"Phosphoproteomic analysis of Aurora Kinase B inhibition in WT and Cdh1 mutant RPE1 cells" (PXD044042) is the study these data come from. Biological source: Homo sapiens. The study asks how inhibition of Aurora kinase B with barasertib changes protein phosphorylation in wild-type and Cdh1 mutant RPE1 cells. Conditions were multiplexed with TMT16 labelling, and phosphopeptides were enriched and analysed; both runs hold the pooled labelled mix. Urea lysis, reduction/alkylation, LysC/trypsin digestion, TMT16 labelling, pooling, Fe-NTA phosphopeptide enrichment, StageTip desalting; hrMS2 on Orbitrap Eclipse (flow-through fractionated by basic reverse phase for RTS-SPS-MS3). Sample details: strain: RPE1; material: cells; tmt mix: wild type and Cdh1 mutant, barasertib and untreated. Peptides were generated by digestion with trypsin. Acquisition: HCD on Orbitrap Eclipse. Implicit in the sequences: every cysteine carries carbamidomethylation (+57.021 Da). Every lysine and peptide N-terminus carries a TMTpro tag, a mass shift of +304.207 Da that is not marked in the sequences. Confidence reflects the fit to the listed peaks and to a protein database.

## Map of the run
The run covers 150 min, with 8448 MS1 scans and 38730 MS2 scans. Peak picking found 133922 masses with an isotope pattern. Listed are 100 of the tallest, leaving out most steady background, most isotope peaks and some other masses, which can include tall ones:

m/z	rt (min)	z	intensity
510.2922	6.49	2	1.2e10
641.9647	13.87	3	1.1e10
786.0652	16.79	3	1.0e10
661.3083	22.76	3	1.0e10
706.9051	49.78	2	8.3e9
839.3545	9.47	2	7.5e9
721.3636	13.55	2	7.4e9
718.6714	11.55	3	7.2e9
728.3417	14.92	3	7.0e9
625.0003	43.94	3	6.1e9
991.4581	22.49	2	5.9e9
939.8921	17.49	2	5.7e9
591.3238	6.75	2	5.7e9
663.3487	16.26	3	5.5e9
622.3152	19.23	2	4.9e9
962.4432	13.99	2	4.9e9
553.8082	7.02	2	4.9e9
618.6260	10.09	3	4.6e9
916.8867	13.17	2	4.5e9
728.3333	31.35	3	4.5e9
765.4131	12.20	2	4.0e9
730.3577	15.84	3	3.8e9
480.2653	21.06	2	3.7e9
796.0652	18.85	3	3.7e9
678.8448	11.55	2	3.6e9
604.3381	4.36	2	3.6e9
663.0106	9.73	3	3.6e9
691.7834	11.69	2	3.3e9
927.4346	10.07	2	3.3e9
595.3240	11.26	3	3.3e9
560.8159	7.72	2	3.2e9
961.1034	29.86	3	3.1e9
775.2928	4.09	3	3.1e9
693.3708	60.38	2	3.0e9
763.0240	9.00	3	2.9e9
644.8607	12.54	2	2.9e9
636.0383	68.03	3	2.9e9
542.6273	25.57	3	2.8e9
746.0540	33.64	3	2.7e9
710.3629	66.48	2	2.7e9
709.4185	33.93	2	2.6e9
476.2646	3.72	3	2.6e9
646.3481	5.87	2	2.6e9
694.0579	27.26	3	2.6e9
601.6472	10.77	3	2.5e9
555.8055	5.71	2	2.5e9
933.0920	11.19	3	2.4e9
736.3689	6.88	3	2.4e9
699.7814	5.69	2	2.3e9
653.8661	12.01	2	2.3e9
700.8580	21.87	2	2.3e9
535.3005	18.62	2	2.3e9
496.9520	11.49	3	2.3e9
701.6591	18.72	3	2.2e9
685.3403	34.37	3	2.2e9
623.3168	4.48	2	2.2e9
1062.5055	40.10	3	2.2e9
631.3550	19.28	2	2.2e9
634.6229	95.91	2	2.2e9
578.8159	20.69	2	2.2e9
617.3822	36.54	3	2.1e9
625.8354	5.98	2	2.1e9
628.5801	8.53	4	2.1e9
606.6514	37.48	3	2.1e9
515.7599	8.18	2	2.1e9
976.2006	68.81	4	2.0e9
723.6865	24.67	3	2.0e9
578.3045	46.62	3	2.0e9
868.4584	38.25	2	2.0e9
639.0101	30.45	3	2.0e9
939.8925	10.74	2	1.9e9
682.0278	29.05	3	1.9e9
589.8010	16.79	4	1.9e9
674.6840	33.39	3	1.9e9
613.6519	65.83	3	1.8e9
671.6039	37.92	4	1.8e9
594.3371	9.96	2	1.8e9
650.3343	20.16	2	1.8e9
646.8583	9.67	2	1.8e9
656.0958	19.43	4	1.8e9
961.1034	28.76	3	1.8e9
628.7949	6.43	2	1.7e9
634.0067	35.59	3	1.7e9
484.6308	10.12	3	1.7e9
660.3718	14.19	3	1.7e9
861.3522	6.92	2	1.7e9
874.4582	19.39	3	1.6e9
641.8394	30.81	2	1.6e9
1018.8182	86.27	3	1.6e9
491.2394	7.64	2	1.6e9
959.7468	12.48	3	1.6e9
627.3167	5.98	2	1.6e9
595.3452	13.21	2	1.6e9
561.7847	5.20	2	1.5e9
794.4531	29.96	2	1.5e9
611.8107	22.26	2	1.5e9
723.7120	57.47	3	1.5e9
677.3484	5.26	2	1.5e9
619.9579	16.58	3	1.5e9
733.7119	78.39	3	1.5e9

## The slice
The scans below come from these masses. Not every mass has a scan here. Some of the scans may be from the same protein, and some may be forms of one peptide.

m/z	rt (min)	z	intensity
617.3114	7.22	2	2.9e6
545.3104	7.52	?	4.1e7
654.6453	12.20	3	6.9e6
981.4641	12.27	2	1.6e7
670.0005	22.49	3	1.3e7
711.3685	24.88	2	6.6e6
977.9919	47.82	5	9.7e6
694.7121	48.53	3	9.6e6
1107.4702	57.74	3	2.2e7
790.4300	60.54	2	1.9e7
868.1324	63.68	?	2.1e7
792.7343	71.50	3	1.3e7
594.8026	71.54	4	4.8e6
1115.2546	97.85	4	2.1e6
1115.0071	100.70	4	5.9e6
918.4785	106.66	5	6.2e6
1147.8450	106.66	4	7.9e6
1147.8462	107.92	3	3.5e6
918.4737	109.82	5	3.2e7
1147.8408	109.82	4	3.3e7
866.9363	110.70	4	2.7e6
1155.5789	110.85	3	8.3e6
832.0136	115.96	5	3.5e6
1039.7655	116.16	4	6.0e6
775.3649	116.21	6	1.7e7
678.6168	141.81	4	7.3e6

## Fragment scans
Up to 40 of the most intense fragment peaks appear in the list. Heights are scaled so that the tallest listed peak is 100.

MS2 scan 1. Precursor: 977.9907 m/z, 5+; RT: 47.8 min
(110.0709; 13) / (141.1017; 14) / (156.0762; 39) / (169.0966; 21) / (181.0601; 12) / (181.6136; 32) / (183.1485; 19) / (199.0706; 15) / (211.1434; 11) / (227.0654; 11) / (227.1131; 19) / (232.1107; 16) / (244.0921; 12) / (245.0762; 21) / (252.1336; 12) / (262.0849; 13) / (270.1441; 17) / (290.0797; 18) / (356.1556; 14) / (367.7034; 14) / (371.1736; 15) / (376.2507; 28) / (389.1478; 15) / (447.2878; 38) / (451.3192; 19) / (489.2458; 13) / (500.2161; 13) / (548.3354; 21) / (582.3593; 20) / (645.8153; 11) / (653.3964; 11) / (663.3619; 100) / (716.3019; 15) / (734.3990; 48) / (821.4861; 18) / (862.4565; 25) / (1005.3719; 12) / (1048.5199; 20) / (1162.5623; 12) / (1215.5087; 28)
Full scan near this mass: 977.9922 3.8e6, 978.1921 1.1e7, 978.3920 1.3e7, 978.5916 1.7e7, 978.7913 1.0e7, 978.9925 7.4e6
Likeliest peptide: unknown

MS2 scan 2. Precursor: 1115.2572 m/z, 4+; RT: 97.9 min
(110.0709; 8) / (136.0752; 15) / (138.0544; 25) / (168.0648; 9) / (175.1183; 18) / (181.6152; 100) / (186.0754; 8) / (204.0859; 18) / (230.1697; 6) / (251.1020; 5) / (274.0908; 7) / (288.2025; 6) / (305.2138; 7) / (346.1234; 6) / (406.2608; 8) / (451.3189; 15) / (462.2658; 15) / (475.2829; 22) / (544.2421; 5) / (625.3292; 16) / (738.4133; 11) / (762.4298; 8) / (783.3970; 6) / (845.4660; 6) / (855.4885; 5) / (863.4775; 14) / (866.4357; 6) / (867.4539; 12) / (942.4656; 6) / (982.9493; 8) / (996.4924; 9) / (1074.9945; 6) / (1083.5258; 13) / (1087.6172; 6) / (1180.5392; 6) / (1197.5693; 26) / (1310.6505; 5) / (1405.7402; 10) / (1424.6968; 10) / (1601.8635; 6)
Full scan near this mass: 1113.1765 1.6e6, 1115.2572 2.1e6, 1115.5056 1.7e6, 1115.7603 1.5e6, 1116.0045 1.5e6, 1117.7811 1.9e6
Likeliest peptide: TS(ph)PLTSPTNCSHGGLSPSMLDYDTENLNSEEIYSSLR with an M+1 precursor - 0.85
Ions assigned:
  175.12 y1
  288.20 y2
  462.27 y4
  625.33 y5
  738.41 y6
  867.45 y7
  996.49 y8
  1083.53 y9
  1197.57 y10
  1310.65 y11
  1424.70 y12
  406.26 b1
  783.40 b4
  1180.54 y10-NH3
  475.28 b2-H3PO4
  866.44 b5-H2O
  942.47 b16-H3PO4++
  251.10 internal-YS
  346.12 internal-DTE
  544.24 internal-PSMLD
  110.07 immonium H
  136.08 immonium Y
  305.21 intact tag

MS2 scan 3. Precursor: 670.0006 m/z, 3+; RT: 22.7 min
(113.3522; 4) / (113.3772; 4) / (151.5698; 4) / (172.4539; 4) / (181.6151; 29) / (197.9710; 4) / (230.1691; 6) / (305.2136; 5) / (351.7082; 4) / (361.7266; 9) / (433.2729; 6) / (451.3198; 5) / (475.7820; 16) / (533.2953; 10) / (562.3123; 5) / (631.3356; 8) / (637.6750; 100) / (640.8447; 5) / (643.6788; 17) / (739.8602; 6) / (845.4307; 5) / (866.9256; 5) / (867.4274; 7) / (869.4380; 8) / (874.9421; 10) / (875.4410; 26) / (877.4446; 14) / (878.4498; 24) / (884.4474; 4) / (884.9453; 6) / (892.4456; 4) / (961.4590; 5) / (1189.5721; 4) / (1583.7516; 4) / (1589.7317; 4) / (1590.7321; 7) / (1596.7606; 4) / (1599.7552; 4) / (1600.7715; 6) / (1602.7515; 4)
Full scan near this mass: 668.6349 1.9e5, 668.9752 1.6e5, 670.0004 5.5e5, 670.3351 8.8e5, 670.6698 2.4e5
Likeliest peptide: QES(ph)VDDLDRDK - 0.99
Ions assigned:
  451.32 y1
  361.73 y3++
  475.78 y5++
  533.30 y6++
  433.27 b1
  562.31 b2
  631.34 b3-H3PO4
  845.43 b5-H3PO4
  305.21 intact tag

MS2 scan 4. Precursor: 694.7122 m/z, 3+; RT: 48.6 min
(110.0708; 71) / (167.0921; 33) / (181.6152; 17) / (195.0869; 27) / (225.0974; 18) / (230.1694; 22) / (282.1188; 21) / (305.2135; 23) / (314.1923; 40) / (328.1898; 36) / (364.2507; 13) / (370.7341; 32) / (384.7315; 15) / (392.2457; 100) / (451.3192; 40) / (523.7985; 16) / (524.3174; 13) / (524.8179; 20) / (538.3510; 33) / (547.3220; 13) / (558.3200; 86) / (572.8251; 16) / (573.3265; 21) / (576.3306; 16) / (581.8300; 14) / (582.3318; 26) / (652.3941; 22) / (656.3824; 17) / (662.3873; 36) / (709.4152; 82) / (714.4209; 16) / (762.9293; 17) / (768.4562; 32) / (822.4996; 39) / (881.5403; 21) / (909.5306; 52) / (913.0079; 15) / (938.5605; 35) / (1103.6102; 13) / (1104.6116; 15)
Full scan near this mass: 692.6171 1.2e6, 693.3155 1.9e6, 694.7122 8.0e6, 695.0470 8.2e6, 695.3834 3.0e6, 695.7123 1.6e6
Likeliest peptide: SPS(ph)PLLGHSLGNSK - 0.98
Ions assigned:
  451.32 y1
  538.35 y2
  652.39 y3
  709.42 y4
  822.50 y5
  909.53 y6
  523.80 y7++
  1103.61 y8
  392.25 b1
  656.38 y10-H2O++
  558.32 b3-H3PO4
  768.46 b5-H3PO4
  881.54 b6-H3PO4
  938.56 b7-H3PO4
  581.83 b9-H3PO4++
  364.25 a1
  167.09 internal-GH-CO
  195.09 internal-GH
  225.10 internal-HS
  282.12 internal-GHS
  110.07 immonium H
  305.21 intact tag
  1104.61 y8 isotope

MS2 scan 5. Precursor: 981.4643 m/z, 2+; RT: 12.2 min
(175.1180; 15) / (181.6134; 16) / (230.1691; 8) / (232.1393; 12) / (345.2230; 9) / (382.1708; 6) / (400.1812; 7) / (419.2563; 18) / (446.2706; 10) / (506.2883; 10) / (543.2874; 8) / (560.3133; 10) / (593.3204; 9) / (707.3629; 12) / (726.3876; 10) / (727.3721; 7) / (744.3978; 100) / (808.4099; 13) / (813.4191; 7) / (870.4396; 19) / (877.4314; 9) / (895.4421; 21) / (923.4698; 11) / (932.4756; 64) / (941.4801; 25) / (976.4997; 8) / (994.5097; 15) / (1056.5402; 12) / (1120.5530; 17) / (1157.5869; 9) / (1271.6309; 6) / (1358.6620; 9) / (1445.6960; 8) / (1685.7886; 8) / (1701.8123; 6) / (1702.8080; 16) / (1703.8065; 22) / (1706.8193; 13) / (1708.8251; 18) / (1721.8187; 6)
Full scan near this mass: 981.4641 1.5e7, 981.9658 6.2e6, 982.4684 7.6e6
Likeliest peptide: NSSNTSVGS(ph)PSNTIGR - 0.99
Ions assigned:
  175.12 y1
  232.14 y2
  345.22 y3
  446.27 y4
  560.31 y5
  744.40 y7
  419.26 b1
  506.29 b2
  593.32 b3
  707.36 b4
  808.41 b5
  895.44 b6
  994.51 b7
  543.29 y5-NH3
  726.39 y7-H2O
  727.37 y7-NH3
  813.42 y8-H3PO4
  870.44 y9-H3PO4
  1056.54 y11-H3PO4
  1157.59 y12-H3PO4
  1271.63 y13-H3PO4
  1358.66 y14-H3PO4
  1445.70 y15-H3PO4
  877.43 b6-H2O
  976.50 b7-H2O
  1120.55 b9-H3PO4
  932.48 precursor-H3PO4++
  400.18 internal-PSNT

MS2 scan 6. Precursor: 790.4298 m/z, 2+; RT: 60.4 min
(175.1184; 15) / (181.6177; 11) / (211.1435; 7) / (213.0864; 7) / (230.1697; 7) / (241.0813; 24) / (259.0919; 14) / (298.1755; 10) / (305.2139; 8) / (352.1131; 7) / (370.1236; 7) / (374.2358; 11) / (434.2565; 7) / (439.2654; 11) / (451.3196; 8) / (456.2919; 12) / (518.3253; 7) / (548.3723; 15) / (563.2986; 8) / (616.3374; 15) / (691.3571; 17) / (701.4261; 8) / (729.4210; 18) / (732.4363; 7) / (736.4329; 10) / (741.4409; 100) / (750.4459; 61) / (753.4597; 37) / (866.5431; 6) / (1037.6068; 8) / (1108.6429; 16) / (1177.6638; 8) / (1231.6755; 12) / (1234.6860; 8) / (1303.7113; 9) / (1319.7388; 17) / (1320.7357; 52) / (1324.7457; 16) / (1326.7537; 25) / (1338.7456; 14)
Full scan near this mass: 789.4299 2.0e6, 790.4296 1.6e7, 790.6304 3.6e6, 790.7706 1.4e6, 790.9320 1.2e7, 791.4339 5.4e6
Likeliest peptide: S(ph)AGNIPLSPLAR - 0.99
Ions assigned:
  175.12 y1
  456.29 y4
  753.46 y7
  866.54 y8
  1037.61 y10
  1108.64 y11
  439.27 y4-NH3
  736.43 y7-NH3
  616.34 b4-H3PO4
  729.42 b5-H3PO4
  741.44 precursor-H3PO4++
  298.18 internal-PLS
  305.21 intact tag

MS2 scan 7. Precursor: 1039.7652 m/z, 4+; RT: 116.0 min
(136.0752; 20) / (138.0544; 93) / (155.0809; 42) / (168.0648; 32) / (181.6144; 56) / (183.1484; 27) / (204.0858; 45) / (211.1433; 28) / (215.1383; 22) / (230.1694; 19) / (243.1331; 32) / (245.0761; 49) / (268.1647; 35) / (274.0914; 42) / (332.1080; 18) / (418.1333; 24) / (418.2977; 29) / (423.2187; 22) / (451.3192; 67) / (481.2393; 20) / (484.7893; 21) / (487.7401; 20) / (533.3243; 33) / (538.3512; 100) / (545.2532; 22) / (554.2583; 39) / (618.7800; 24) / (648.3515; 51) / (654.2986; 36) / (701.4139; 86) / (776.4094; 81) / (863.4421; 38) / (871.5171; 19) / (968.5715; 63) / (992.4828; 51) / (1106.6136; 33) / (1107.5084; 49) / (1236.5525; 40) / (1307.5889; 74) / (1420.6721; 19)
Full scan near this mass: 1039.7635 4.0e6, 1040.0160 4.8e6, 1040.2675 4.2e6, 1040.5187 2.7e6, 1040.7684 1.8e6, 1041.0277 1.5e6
Likeliest peptide: LDDQSEDEALELEGPLITPGSGSIYSS(ph)PGLYSK - 0.45; or LDDQSEDEALELEGPLIT(ph)PGSGSIYSSPGLYSK - 0.15; or LDDQSEDEALELEGPLITPGSGSIYS(ph)SPGLYSK - 0.10; or LDDQSEDEALELEGPLITPGSGS(ph)IYSSPGLYSK - 0.05
Same sequence; the site is what is uncertain.
Ions assigned for the leading candidate:
  451.32 y1
  538.35 y2
  701.41 y3
  871.52 y5
  968.57 y6
  484.79 y6++
  418.30 b1
  533.32 b2
  648.35 b3
  776.41 b4
  863.44 b5
  992.48 b6
  1107.51 b7
  1236.55 b8
  1307.59 b9
  1420.67 b10
  155.08 internal-GP
  183.15 internal-PL-CO
  211.14 internal-PL
  215.14 internal-IT
  243.13 internal-LE
  245.08 internal-ED
  268.16 internal-GPL
  332.11 internal-SED
  136.08 immonium Y

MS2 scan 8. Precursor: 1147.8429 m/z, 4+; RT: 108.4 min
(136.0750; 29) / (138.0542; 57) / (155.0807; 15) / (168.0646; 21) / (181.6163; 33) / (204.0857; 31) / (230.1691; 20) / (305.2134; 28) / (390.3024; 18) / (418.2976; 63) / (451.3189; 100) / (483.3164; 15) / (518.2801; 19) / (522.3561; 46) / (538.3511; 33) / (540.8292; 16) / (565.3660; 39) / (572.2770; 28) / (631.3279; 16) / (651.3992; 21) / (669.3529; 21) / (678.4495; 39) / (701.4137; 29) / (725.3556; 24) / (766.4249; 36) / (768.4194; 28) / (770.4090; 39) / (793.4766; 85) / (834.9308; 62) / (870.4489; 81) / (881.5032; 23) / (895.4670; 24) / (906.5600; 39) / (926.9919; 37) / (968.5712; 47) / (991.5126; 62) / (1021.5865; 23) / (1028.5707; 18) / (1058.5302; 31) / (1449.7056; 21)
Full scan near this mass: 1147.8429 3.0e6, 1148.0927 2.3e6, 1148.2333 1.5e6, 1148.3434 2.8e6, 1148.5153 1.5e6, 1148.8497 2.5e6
Likeliest peptide: KLDDQSEDEALELEGPLITPGSGSIY(ph)SSPGLYSK - 0.60; or KLDDQSEDEALELEGPLITPGSGSIYSS(ph)PGLYSK - 0.15
Same sequence; the site is what is uncertain.
Ions assigned for the leading candidate:
  451.32 y1
  538.35 y2
  701.41 y3
  968.57 y6
  483.32 b3++
  540.83 b4++
  770.41 b8++
  834.93 b9++
  870.45 b10++
  926.99 b11++
  991.51 b12++
  136.08 immonium Y
  305.21 intact tag

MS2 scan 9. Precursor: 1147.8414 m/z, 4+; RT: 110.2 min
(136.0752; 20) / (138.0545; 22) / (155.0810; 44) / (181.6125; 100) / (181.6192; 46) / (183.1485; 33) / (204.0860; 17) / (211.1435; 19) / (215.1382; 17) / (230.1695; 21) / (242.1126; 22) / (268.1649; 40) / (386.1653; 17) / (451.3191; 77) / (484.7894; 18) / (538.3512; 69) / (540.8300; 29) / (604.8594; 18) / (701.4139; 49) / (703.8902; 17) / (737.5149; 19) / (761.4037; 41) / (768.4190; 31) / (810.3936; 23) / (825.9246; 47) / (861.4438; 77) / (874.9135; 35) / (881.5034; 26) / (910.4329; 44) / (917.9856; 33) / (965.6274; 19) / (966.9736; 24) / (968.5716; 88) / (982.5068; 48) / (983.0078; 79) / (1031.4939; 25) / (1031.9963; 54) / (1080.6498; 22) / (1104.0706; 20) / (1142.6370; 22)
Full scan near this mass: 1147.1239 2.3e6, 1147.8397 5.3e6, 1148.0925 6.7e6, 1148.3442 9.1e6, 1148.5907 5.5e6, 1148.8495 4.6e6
Likeliest peptide: KLDDQS(ph)EDEALELEGPLITPGSGSIYSSPGLYSK - 0.90
Ions assigned:
  451.32 y1
  538.35 y2
  701.41 y3
  968.57 y6
  484.79 y6++
  1142.64 y8
  737.51 b1
  965.63 b3
  1080.65 b4
  540.83 b4++
  604.86 b5++
  810.39 b8++
  874.91 b9++
  910.43 b10++
  966.97 b11++
  1031.49 b12++
  703.89 b7-H3PO4++
  761.40 b8-H3PO4++
  825.92 b9-H3PO4++
  861.44 b10-H3PO4++
  917.99 b11-H3PO4++
  982.51 b12-H3PO4++
  155.08 internal-GP
  183.15 internal-PL-CO
  211.14 internal-PL
  215.14 internal-IT
  242.11 internal-PGS
  268.16 internal-GPL
  386.17 internal-PGSGS
  136.08 immonium Y
  983.01 b12-H3PO4++ isotope
  1032.00 b12++ isotope

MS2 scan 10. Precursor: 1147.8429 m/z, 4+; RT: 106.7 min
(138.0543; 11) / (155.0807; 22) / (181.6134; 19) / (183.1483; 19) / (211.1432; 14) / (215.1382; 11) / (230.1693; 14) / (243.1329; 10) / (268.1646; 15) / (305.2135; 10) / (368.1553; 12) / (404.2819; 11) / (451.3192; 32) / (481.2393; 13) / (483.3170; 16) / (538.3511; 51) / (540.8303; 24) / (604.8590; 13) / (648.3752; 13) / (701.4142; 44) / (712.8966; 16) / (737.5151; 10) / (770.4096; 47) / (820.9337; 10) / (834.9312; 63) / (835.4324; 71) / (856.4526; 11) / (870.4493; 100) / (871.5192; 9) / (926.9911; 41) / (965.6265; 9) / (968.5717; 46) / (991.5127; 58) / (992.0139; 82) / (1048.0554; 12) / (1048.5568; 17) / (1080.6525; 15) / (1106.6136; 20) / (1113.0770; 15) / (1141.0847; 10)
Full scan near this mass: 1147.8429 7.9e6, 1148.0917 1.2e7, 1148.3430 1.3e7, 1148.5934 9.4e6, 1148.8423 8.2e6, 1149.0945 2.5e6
Same precursor as scan 9, but 4 min earlier. A modification may sit on another residue here, which would move the fragments between the two sites. Recurring here: scan 9's b3, b4, b4++, b5++, y1, y2, y3 and y6.
Likeliest peptide: KLDDQSEDEALELEGPLITPGSGSIY(ph)SSPGLYSK - 0.80; or KLDDQSEDEALELEGPLITPGSGSIYSS(ph)PGLYSK - 0.10
Same sequence; the site is what is uncertain.
Ions assigned for the leading candidate:
  451.32 y1
  538.35 y2
  701.41 y3
  871.52 y5
  968.57 y6
  737.52 b1
  965.63 b3
  483.32 b3++
  1080.65 b4
  540.83 b4++
  604.86 b5++
  648.38 b6++
  712.90 b7++
  770.41 b8++
  834.93 b9++
  870.45 b10++
  926.99 b11++
  991.51 b12++
  1048.06 b13++
  1141.08 b15++
  155.08 internal-GP
  183.15 internal-PL-CO
  211.14 internal-PL
  215.14 internal-IT
  243.13 internal-LE
  268.16 internal-GPL
  305.21 intact tag
  835.43 b9++ isotope
  992.01 b12++ isotope
  1048.56 b13++ isotope

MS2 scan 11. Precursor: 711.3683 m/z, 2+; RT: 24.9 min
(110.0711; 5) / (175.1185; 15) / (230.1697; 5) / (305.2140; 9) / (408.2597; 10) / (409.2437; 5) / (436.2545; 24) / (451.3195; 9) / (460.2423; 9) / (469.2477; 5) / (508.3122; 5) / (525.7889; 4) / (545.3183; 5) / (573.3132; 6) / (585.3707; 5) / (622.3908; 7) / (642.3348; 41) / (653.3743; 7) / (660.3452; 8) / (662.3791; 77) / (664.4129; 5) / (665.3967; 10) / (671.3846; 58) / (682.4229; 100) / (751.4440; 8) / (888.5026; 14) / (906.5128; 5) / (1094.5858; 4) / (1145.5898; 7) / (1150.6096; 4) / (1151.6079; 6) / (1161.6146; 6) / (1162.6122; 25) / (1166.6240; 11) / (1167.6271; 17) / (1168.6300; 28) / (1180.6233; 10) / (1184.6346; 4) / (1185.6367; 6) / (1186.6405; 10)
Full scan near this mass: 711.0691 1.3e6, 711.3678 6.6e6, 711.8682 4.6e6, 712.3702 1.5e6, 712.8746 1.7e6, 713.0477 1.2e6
Likeliest peptide: MHS(ph)PPTIVR - 0.99
Ions assigned:
  175.12 y1
  585.37 y5
  682.42 y6
  436.25 b1
  573.31 b2
  664.41 y6-H2O
  665.40 y6-NH3
  751.44 y7-H3PO4
  888.50 y8-H3PO4
  642.33 b3-H3PO4
  469.25 b6-H3PO4++
  525.79 b7-H3PO4++
  408.26 a1
  545.32 a2
  662.38 precursor-H3PO4++
  409.24 internal-PPTI
  508.31 internal-PPTIV
  110.07 immonium H
  305.21 intact tag

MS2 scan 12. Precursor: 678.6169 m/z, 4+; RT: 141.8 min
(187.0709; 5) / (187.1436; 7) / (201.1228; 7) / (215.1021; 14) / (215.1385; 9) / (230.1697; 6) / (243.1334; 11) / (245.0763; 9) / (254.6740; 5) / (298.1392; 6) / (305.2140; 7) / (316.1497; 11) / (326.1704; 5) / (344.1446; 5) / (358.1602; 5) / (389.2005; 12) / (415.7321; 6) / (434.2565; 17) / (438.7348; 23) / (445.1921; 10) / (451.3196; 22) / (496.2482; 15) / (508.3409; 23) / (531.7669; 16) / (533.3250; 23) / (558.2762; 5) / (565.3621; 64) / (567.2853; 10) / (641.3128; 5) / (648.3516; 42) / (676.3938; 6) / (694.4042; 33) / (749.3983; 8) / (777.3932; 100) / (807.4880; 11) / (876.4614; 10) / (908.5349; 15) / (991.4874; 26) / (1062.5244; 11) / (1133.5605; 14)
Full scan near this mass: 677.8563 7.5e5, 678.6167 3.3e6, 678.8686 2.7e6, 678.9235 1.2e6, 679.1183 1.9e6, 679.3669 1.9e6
Likeliest peptide: EVDEVDAALSDLEITLEGGK - 0.99
Ions assigned:
  451.32 y1
  508.34 y2
  254.67 y2++
  565.36 y3
  694.40 y4
  807.49 y5
  908.53 y6
  434.26 b1
  533.33 b2
  648.35 b3
  777.39 b4
  876.46 b5
  991.49 b6
  1062.52 b7
  1133.56 b8
  676.39 y4-H2O
  749.40 a4
  187.07 internal-DA
  187.14 internal-IT-CO
  201.12 internal-LS
  215.10 internal-VD
  215.14 internal-IT
  243.13 internal-LE
  245.08 internal-DE
  298.14 internal-LSD-H2O
  316.15 internal-LSD
  344.14 internal-VDE
  358.16 internal-DLE
  445.19 internal-SDLE
  305.21 intact tag

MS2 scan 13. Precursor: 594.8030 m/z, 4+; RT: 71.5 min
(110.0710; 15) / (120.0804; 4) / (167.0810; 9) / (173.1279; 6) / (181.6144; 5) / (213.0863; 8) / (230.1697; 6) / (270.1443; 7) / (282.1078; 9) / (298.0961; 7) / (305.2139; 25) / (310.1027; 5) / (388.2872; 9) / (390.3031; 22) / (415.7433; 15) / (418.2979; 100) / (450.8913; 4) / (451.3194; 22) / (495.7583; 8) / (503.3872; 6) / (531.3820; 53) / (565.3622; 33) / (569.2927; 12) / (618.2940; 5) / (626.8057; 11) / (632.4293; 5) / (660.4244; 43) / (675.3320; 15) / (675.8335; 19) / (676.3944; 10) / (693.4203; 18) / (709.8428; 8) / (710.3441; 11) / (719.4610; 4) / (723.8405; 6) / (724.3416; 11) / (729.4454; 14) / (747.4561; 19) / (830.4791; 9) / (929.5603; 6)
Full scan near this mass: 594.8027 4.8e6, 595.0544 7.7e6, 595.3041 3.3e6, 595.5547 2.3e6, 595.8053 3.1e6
Likeliest peptide: LIESLS(ph)PDFCHQNK - 0.99
Ions assigned:
  451.32 y1
  565.36 y2
  693.42 y3
  830.48 y4
  415.74 y4++
  495.76 y5++
  569.29 y6++
  626.81 y7++
  675.33 y8++
  418.30 b1
  531.38 b2
  660.42 b3
  747.46 b4
  676.39 y3-NH3
  618.29 y7-NH3++
  709.84 y9-H3PO4++
  729.45 b4-H2O
  929.56 b6-H3PO4
  390.30 a1
  503.39 a2
  632.43 a3
  719.46 a4
  213.09 internal-PD
  298.10 internal-CH
  110.07 immonium H
  120.08 immonium F
  305.21 intact tag
  675.83 y8++ isotope
  710.34 y9-H3PO4++ isotope

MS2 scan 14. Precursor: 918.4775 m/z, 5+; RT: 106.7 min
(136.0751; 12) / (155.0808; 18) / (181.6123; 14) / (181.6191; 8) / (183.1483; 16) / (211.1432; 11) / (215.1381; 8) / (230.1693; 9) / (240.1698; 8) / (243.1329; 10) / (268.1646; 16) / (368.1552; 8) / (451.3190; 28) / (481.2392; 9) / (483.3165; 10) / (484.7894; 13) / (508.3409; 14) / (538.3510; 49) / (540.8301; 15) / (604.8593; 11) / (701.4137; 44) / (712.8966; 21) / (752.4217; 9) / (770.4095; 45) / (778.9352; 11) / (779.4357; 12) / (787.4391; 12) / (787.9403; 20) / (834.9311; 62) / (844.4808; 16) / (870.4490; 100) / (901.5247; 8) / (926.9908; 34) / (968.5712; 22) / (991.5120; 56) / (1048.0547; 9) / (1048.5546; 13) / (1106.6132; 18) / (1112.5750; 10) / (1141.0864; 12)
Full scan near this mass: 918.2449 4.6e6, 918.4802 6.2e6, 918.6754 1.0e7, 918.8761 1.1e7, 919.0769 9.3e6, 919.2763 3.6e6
The same neutral mass as scan 9, in a different charge state, but 4 min earlier. A modification may sit on another residue here, which would move the fragments between the two sites. Recurring here: scan 9's b4++, b5++, y1, y2, y3, y6 and y6++.
Likeliest peptide: KLDDQSEDEALELEGPLITPGSGSIY(ph)SSPGLYSK - 0.75; or KLDDQSEDEALELEGPLITPGSGSIYSS(ph)PGLYSK - 0.10
Same sequence; the site is what is uncertain.
Ions assigned for the leading candidate:
  451.32 y1
  538.35 y2
  701.41 y3
  968.57 y6
  484.79 y6++
  483.32 b3++
  540.83 b4++
  604.86 b5++
  712.90 b7++
  770.41 b8++
  834.93 b9++
  870.45 b10++
  926.99 b11++
  991.51 b12++
  1048.05 b13++
  1112.58 b14++
  1141.09 b15++
  155.08 internal-GP
  183.15 internal-PL-CO
  211.14 internal-PL
  215.14 internal-IT
  243.13 internal-LE
  268.16 internal-GPL
  136.08 immonium Y
  1048.55 b13++ isotope

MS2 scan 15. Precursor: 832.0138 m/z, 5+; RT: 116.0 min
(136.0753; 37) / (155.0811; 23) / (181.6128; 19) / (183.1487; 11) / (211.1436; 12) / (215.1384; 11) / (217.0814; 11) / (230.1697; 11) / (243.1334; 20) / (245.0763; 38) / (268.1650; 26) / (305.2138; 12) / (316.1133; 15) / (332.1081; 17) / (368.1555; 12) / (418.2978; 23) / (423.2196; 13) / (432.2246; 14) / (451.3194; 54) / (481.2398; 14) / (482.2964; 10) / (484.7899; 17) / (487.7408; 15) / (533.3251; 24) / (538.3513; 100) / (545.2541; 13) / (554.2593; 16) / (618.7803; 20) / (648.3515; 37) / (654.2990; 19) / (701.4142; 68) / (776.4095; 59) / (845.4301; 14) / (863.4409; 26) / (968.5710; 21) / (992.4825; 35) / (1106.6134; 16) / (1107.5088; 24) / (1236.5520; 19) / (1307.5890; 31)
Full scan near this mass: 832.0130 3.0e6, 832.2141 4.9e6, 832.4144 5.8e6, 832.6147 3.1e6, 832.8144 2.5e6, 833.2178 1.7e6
Compared with scan 9, the neutral mass is about 432.30 Da lighter. The peaks in common include that scan's y1, y2, y3, y6 and y6++. Shifted by that mass: scan 9's b3 to 533.33 (b2 here), b4 to 648.35 (b3 here).
Likeliest peptide: LDDQSEDEALELEGPLITPGSGSIYSS(ph)PGLYSK - 0.55; or LDDQSEDEALELEGPLIT(ph)PGSGSIYSSPGLYSK - 0.10; or LDDQSEDEALELEGPLITPGSGSIYS(ph)SPGLYSK - 0.10; or LDDQSEDEALELEGPLITPGSGSIY(ph)SSPGLYSK - 0.05
Same sequence; the site is what is uncertain.
Ions assigned for the leading candidate:
  451.32 y1
  538.35 y2
  701.41 y3
  968.57 y6
  484.79 y6++
  418.30 b1
  533.33 b2
  648.35 b3
  776.41 b4
  863.44 b5
  992.48 b6
  1107.51 b7
  1236.55 b8
  1307.59 b9
  845.43 b5-H2O
  155.08 internal-GP
  183.15 internal-PL-CO
  211.14 internal-PL
  215.14 internal-IT
  217.08 internal-SE
  243.13 internal-LE
  245.08 internal-ED
  268.17 internal-GPL
  316.11 internal-DEA
  332.11 internal-SED
  136.08 immonium Y
  305.21 intact tag

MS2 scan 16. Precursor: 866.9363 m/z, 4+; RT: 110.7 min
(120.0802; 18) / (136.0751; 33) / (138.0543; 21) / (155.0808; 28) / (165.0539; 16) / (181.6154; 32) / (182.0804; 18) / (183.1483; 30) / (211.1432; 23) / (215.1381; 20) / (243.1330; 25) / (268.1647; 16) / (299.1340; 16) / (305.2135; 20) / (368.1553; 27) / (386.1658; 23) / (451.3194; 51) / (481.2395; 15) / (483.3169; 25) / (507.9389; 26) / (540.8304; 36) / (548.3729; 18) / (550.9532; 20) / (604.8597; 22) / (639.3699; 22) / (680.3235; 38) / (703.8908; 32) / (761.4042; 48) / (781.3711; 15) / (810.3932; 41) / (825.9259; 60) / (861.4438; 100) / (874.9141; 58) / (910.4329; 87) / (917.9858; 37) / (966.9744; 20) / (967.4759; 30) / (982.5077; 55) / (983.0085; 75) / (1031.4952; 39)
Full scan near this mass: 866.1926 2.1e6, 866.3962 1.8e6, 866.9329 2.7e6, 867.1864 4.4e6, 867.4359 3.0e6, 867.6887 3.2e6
Relative to scan 9, the neutral mass is about 1123.62 Da lighter. Recurring here: that scan's b4++, b5++, b8++, b9++, b10++, b11++ and b12++.
Likeliest peptide: KLDDQS(ph)EDEALELEGPLITPGSGSIY - 0.99
Ions assigned:
  182.08 y1
  680.32 y7
  781.37 y8
  483.32 b3++
  540.83 b4++
  604.86 b5++
  810.39 b8++
  874.91 b9++
  910.43 b10++
  966.97 b11++
  1031.50 b12++
  639.37 b6-H3PO4++
  703.89 b7-H3PO4++
  761.40 b8-H3PO4++
  825.93 b9-H3PO4++
  861.44 b10-H3PO4++
  917.99 b11-H3PO4++
  982.51 b12-H3PO4++
  155.08 internal-GP
  183.15 internal-PL-CO
  211.14 internal-PL
  215.14 internal-IT
  243.13 internal-LE
  268.16 internal-GPL
  299.13 internal-PGSG
  386.17 internal-PGSGS
  136.08 immonium Y
  305.21 intact tag
  967.48 b11++ isotope
  983.01 b12-H3PO4++ isotope

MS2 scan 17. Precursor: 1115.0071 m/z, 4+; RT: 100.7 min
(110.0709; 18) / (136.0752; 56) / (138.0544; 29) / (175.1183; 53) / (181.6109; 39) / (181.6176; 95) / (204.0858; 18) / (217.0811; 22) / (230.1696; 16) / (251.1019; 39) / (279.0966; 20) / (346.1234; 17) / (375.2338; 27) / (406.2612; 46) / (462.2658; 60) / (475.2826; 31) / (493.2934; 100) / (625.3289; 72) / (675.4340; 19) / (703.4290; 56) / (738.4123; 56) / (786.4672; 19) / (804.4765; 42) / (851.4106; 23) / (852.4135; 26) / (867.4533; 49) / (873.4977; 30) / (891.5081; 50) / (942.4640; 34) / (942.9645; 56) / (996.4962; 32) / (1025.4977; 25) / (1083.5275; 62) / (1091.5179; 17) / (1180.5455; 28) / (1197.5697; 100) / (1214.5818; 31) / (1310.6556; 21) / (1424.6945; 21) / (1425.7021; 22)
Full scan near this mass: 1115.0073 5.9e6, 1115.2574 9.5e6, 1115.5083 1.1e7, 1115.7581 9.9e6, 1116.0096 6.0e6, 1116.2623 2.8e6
Likeliest peptide: TSPLTSPTNCSHGGLS(ph)PSMLDYDTENLNSEEIYSSLR - 0.85
Ions assigned:
  175.12 y1
  375.23 y3
  462.27 y4
  625.33 y5
  738.41 y6
  867.45 y7
  996.50 y8
  1083.53 y9
  1197.57 y10
  1310.66 y11
  1424.69 y12
  406.26 b1
  493.29 b2
  703.43 b4
  804.48 b5
  891.51 b6
  851.41 b14++
  1180.55 y10-NH3
  475.28 b2-H2O
  786.47 b5-H2O
  873.50 b6-H2O
  942.46 b16-H3PO4++
  675.43 a4
  217.08 internal-DT
  251.10 internal-YS
  279.10 internal-DY
  346.12 internal-DTE
  110.07 immonium H
  136.08 immonium Y
  942.96 b16-H3PO4++ isotope
  1425.70 y12 isotope

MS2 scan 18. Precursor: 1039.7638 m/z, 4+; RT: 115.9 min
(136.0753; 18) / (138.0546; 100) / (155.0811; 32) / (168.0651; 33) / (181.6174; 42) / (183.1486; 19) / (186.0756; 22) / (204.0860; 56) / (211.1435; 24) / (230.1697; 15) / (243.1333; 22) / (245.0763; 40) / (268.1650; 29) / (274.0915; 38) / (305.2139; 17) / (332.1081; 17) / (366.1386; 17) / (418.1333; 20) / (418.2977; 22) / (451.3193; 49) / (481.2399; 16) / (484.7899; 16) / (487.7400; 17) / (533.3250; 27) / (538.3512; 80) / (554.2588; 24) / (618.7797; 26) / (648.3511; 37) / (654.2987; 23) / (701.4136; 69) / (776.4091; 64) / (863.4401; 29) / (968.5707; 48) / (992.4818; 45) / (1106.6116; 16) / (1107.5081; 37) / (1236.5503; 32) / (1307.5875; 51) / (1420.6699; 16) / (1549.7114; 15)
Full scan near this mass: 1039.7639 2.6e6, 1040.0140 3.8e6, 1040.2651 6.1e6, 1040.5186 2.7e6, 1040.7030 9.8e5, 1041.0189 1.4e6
Likeliest peptide: LDDQSEDEALELEGPLITPGSGSIYSS(ph)PGLYSK - 0.45; or LDDQSEDEALELEGPLIT(ph)PGSGSIYSSPGLYSK - 0.15; or LDDQSEDEALELEGPLITPGSGSIYS(ph)SPGLYSK - 0.10; or LDDQSEDEALELEGPLITPGSGS(ph)IYSSPGLYSK - 0.05
Same sequence; the site is what is uncertain.
Ions assigned for the leading candidate:
  451.32 y1
  538.35 y2
  701.41 y3
  968.57 y6
  484.79 y6++
  418.30 b1
  533.33 b2
  648.35 b3
  776.41 b4
  863.44 b5
  992.48 b6
  1107.51 b7
  1236.55 b8
  1307.59 b9
  1420.67 b10
  1549.71 b11
  155.08 internal-GP
  183.15 internal-PL-CO
  211.14 internal-PL
  243.13 internal-LE
  245.08 internal-ED
  268.17 internal-GPL
  332.11 internal-SED
  136.08 immonium Y
  305.21 intact tag

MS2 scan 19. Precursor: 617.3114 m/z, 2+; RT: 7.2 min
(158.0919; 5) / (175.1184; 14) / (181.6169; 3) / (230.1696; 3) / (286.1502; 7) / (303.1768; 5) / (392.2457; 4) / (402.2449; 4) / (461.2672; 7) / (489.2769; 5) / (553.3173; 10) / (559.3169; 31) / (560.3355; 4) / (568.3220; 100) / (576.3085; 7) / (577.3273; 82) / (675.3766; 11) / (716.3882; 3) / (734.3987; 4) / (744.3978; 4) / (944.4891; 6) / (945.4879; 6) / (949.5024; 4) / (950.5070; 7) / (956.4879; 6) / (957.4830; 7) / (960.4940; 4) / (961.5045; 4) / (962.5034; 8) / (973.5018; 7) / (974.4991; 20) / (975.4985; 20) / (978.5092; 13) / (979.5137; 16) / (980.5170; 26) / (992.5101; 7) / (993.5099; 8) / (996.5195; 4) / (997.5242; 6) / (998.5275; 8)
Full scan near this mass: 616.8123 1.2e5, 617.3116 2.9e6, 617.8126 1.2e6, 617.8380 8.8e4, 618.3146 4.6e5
Likeliest peptide: SS(ph)VSSVGAR - 0.95
Ions assigned:
  175.12 y1
  303.18 y3
  402.24 y4
  489.28 y5
  576.31 y6
  675.38 y7
  392.25 b1
  158.09 y1-NH3
  286.15 y3-NH3
  744.40 y8-H3PO4
  461.27 b2-H3PO4
  560.34 b3-H3PO4
  734.40 b5-H3PO4
  568.32 precursor-H3PO4++

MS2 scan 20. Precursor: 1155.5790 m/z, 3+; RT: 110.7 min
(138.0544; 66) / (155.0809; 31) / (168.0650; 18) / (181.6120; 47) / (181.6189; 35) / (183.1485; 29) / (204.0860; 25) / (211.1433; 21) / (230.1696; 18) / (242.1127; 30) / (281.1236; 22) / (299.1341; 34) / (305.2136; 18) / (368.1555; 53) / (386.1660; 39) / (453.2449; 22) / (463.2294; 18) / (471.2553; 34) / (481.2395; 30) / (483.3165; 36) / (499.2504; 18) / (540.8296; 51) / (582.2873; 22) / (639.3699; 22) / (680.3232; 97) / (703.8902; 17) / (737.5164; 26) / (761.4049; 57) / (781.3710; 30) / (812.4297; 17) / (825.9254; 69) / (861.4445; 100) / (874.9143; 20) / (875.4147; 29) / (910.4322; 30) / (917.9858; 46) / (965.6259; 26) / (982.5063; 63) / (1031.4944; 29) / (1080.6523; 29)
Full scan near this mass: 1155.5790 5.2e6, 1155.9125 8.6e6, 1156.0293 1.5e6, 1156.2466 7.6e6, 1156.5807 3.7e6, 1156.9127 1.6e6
The same neutral mass as scan 16, at another charge and at about the same time. Shared peaks include scan 16's b3++, b4++, b9++, b10++, b12++, y7 and y8.
Likeliest peptide: KLDDQS(ph)EDEALELEGPLITPGSGSIY - 0.90
Ions assigned:
  680.32 y7
  781.37 y8
  737.52 b1
  965.63 b3
  483.32 b3++
  1080.65 b4
  540.83 b4++
  874.91 b9++
  910.43 b10++
  1031.49 b12++
  639.37 b6-H3PO4++
  703.89 b7-H3PO4++
  761.40 b8-H3PO4++
  825.93 b9-H3PO4++
  861.44 b10-H3PO4++
  917.99 b11-H3PO4++
  982.51 b12-H3PO4++
  155.08 internal-GP
  183.15 internal-PL-CO
  211.14 internal-PL
  242.11 internal-PGS
  299.13 internal-PGSG
  386.17 internal-PGSGS
  499.25 internal-PGSGSI
  305.21 intact tag
  875.41 b9++ isotope

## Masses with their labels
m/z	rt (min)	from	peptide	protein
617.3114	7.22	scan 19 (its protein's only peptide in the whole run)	SS(ph)VSSVGAR	FRMD8P1 (or a close relative) (rests on one peptide)
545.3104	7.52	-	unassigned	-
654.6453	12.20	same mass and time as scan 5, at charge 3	NSSNTSVGS(ph)PSNTIGR	CLASP1
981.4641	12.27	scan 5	NSSNTSVGS(ph)PSNTIGR	CLASP1
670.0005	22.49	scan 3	QES(ph)VDDLDRDK	MAST4
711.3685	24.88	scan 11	MHS(ph)PPTIVR	MAST4
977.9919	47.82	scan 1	unassigned	-
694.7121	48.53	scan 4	SPS(ph)PLLGHSLGNSK	MAST4
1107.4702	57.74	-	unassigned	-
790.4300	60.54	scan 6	S(ph)AGNIPLSPLAR	MAST4
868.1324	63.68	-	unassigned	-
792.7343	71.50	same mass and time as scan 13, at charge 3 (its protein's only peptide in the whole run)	LIESLS(ph)PDFCHQNK	WDCP (rests on one peptide)
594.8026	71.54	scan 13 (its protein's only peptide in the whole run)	LIESLS(ph)PDFCHQNK	WDCP (rests on one peptide)
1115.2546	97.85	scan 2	TS(ph)PLTSPTNCSHGGLSPSMLDYDTENLNSEEIYSSLR with an M+1 precursor	a variant or close relative of CLASP1
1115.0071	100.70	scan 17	TSPLTSPTNCSHGGLS(ph)PSMLDYDTENLNSEEIYSSLR	a variant or close relative of CLASP1
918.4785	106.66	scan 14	KLDDQSEDEALELEGPLITPGSGSIY(ph)SSPGLYSK (site uncertain)	FERMT2
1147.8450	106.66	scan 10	KLDDQSEDEALELEGPLITPGSGSIY(ph)SSPGLYSK (site uncertain)	FERMT2
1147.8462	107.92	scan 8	KLDDQSEDEALELEGPLITPGSGSIY(ph)SSPGLYSK (uncertain)	FERMT2, if the peptide is right
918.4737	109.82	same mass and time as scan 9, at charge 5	KLDDQS(ph)EDEALELEGPLITPGSGSIYSSPGLYSK	FERMT2
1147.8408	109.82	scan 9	KLDDQS(ph)EDEALELEGPLITPGSGSIYSSPGLYSK	FERMT2
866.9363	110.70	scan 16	KLDDQS(ph)EDEALELEGPLITPGSGSIY	FERMT2
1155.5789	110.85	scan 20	KLDDQS(ph)EDEALELEGPLITPGSGSIY	FERMT2
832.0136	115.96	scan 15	LDDQSEDEALELEGPLITPGSGSIYSS(ph)PGLYSK (uncertain)	FERMT2, if the peptide is right
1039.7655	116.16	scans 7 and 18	LDDQSEDEALELEGPLITPGSGSIYSS(ph)PGLYSK (only a guess)	FERMT2, if the peptide is right
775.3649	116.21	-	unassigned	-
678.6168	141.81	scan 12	EVDEVDAALSDLEITLEGGK	FERMT2

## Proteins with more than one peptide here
- Scans 2, 5 and 17: 2 peptides of CLIP-associating protein 1 (CLASP1, Q7Z460) or of its close relatives.
- Scans 3, 4, 6 and 11: 4 peptides of Microtubule-associated serine/threonine-protein kinase 4 (MAST4, O15021). These scans cover residues 1370-1381, 1395-1408, 1417-1425 and 1521-1531 of its 2623 residues.
- Scans 9, 10, 12, 14, 16 and 20: 3 peptides of Fermitin family homolog 2 (FERMT2, Q96AC1). These scans cover residues 154-187 and 342-361 of its 680 residues. Scans 7, 8, 15 and 18 may belong here too.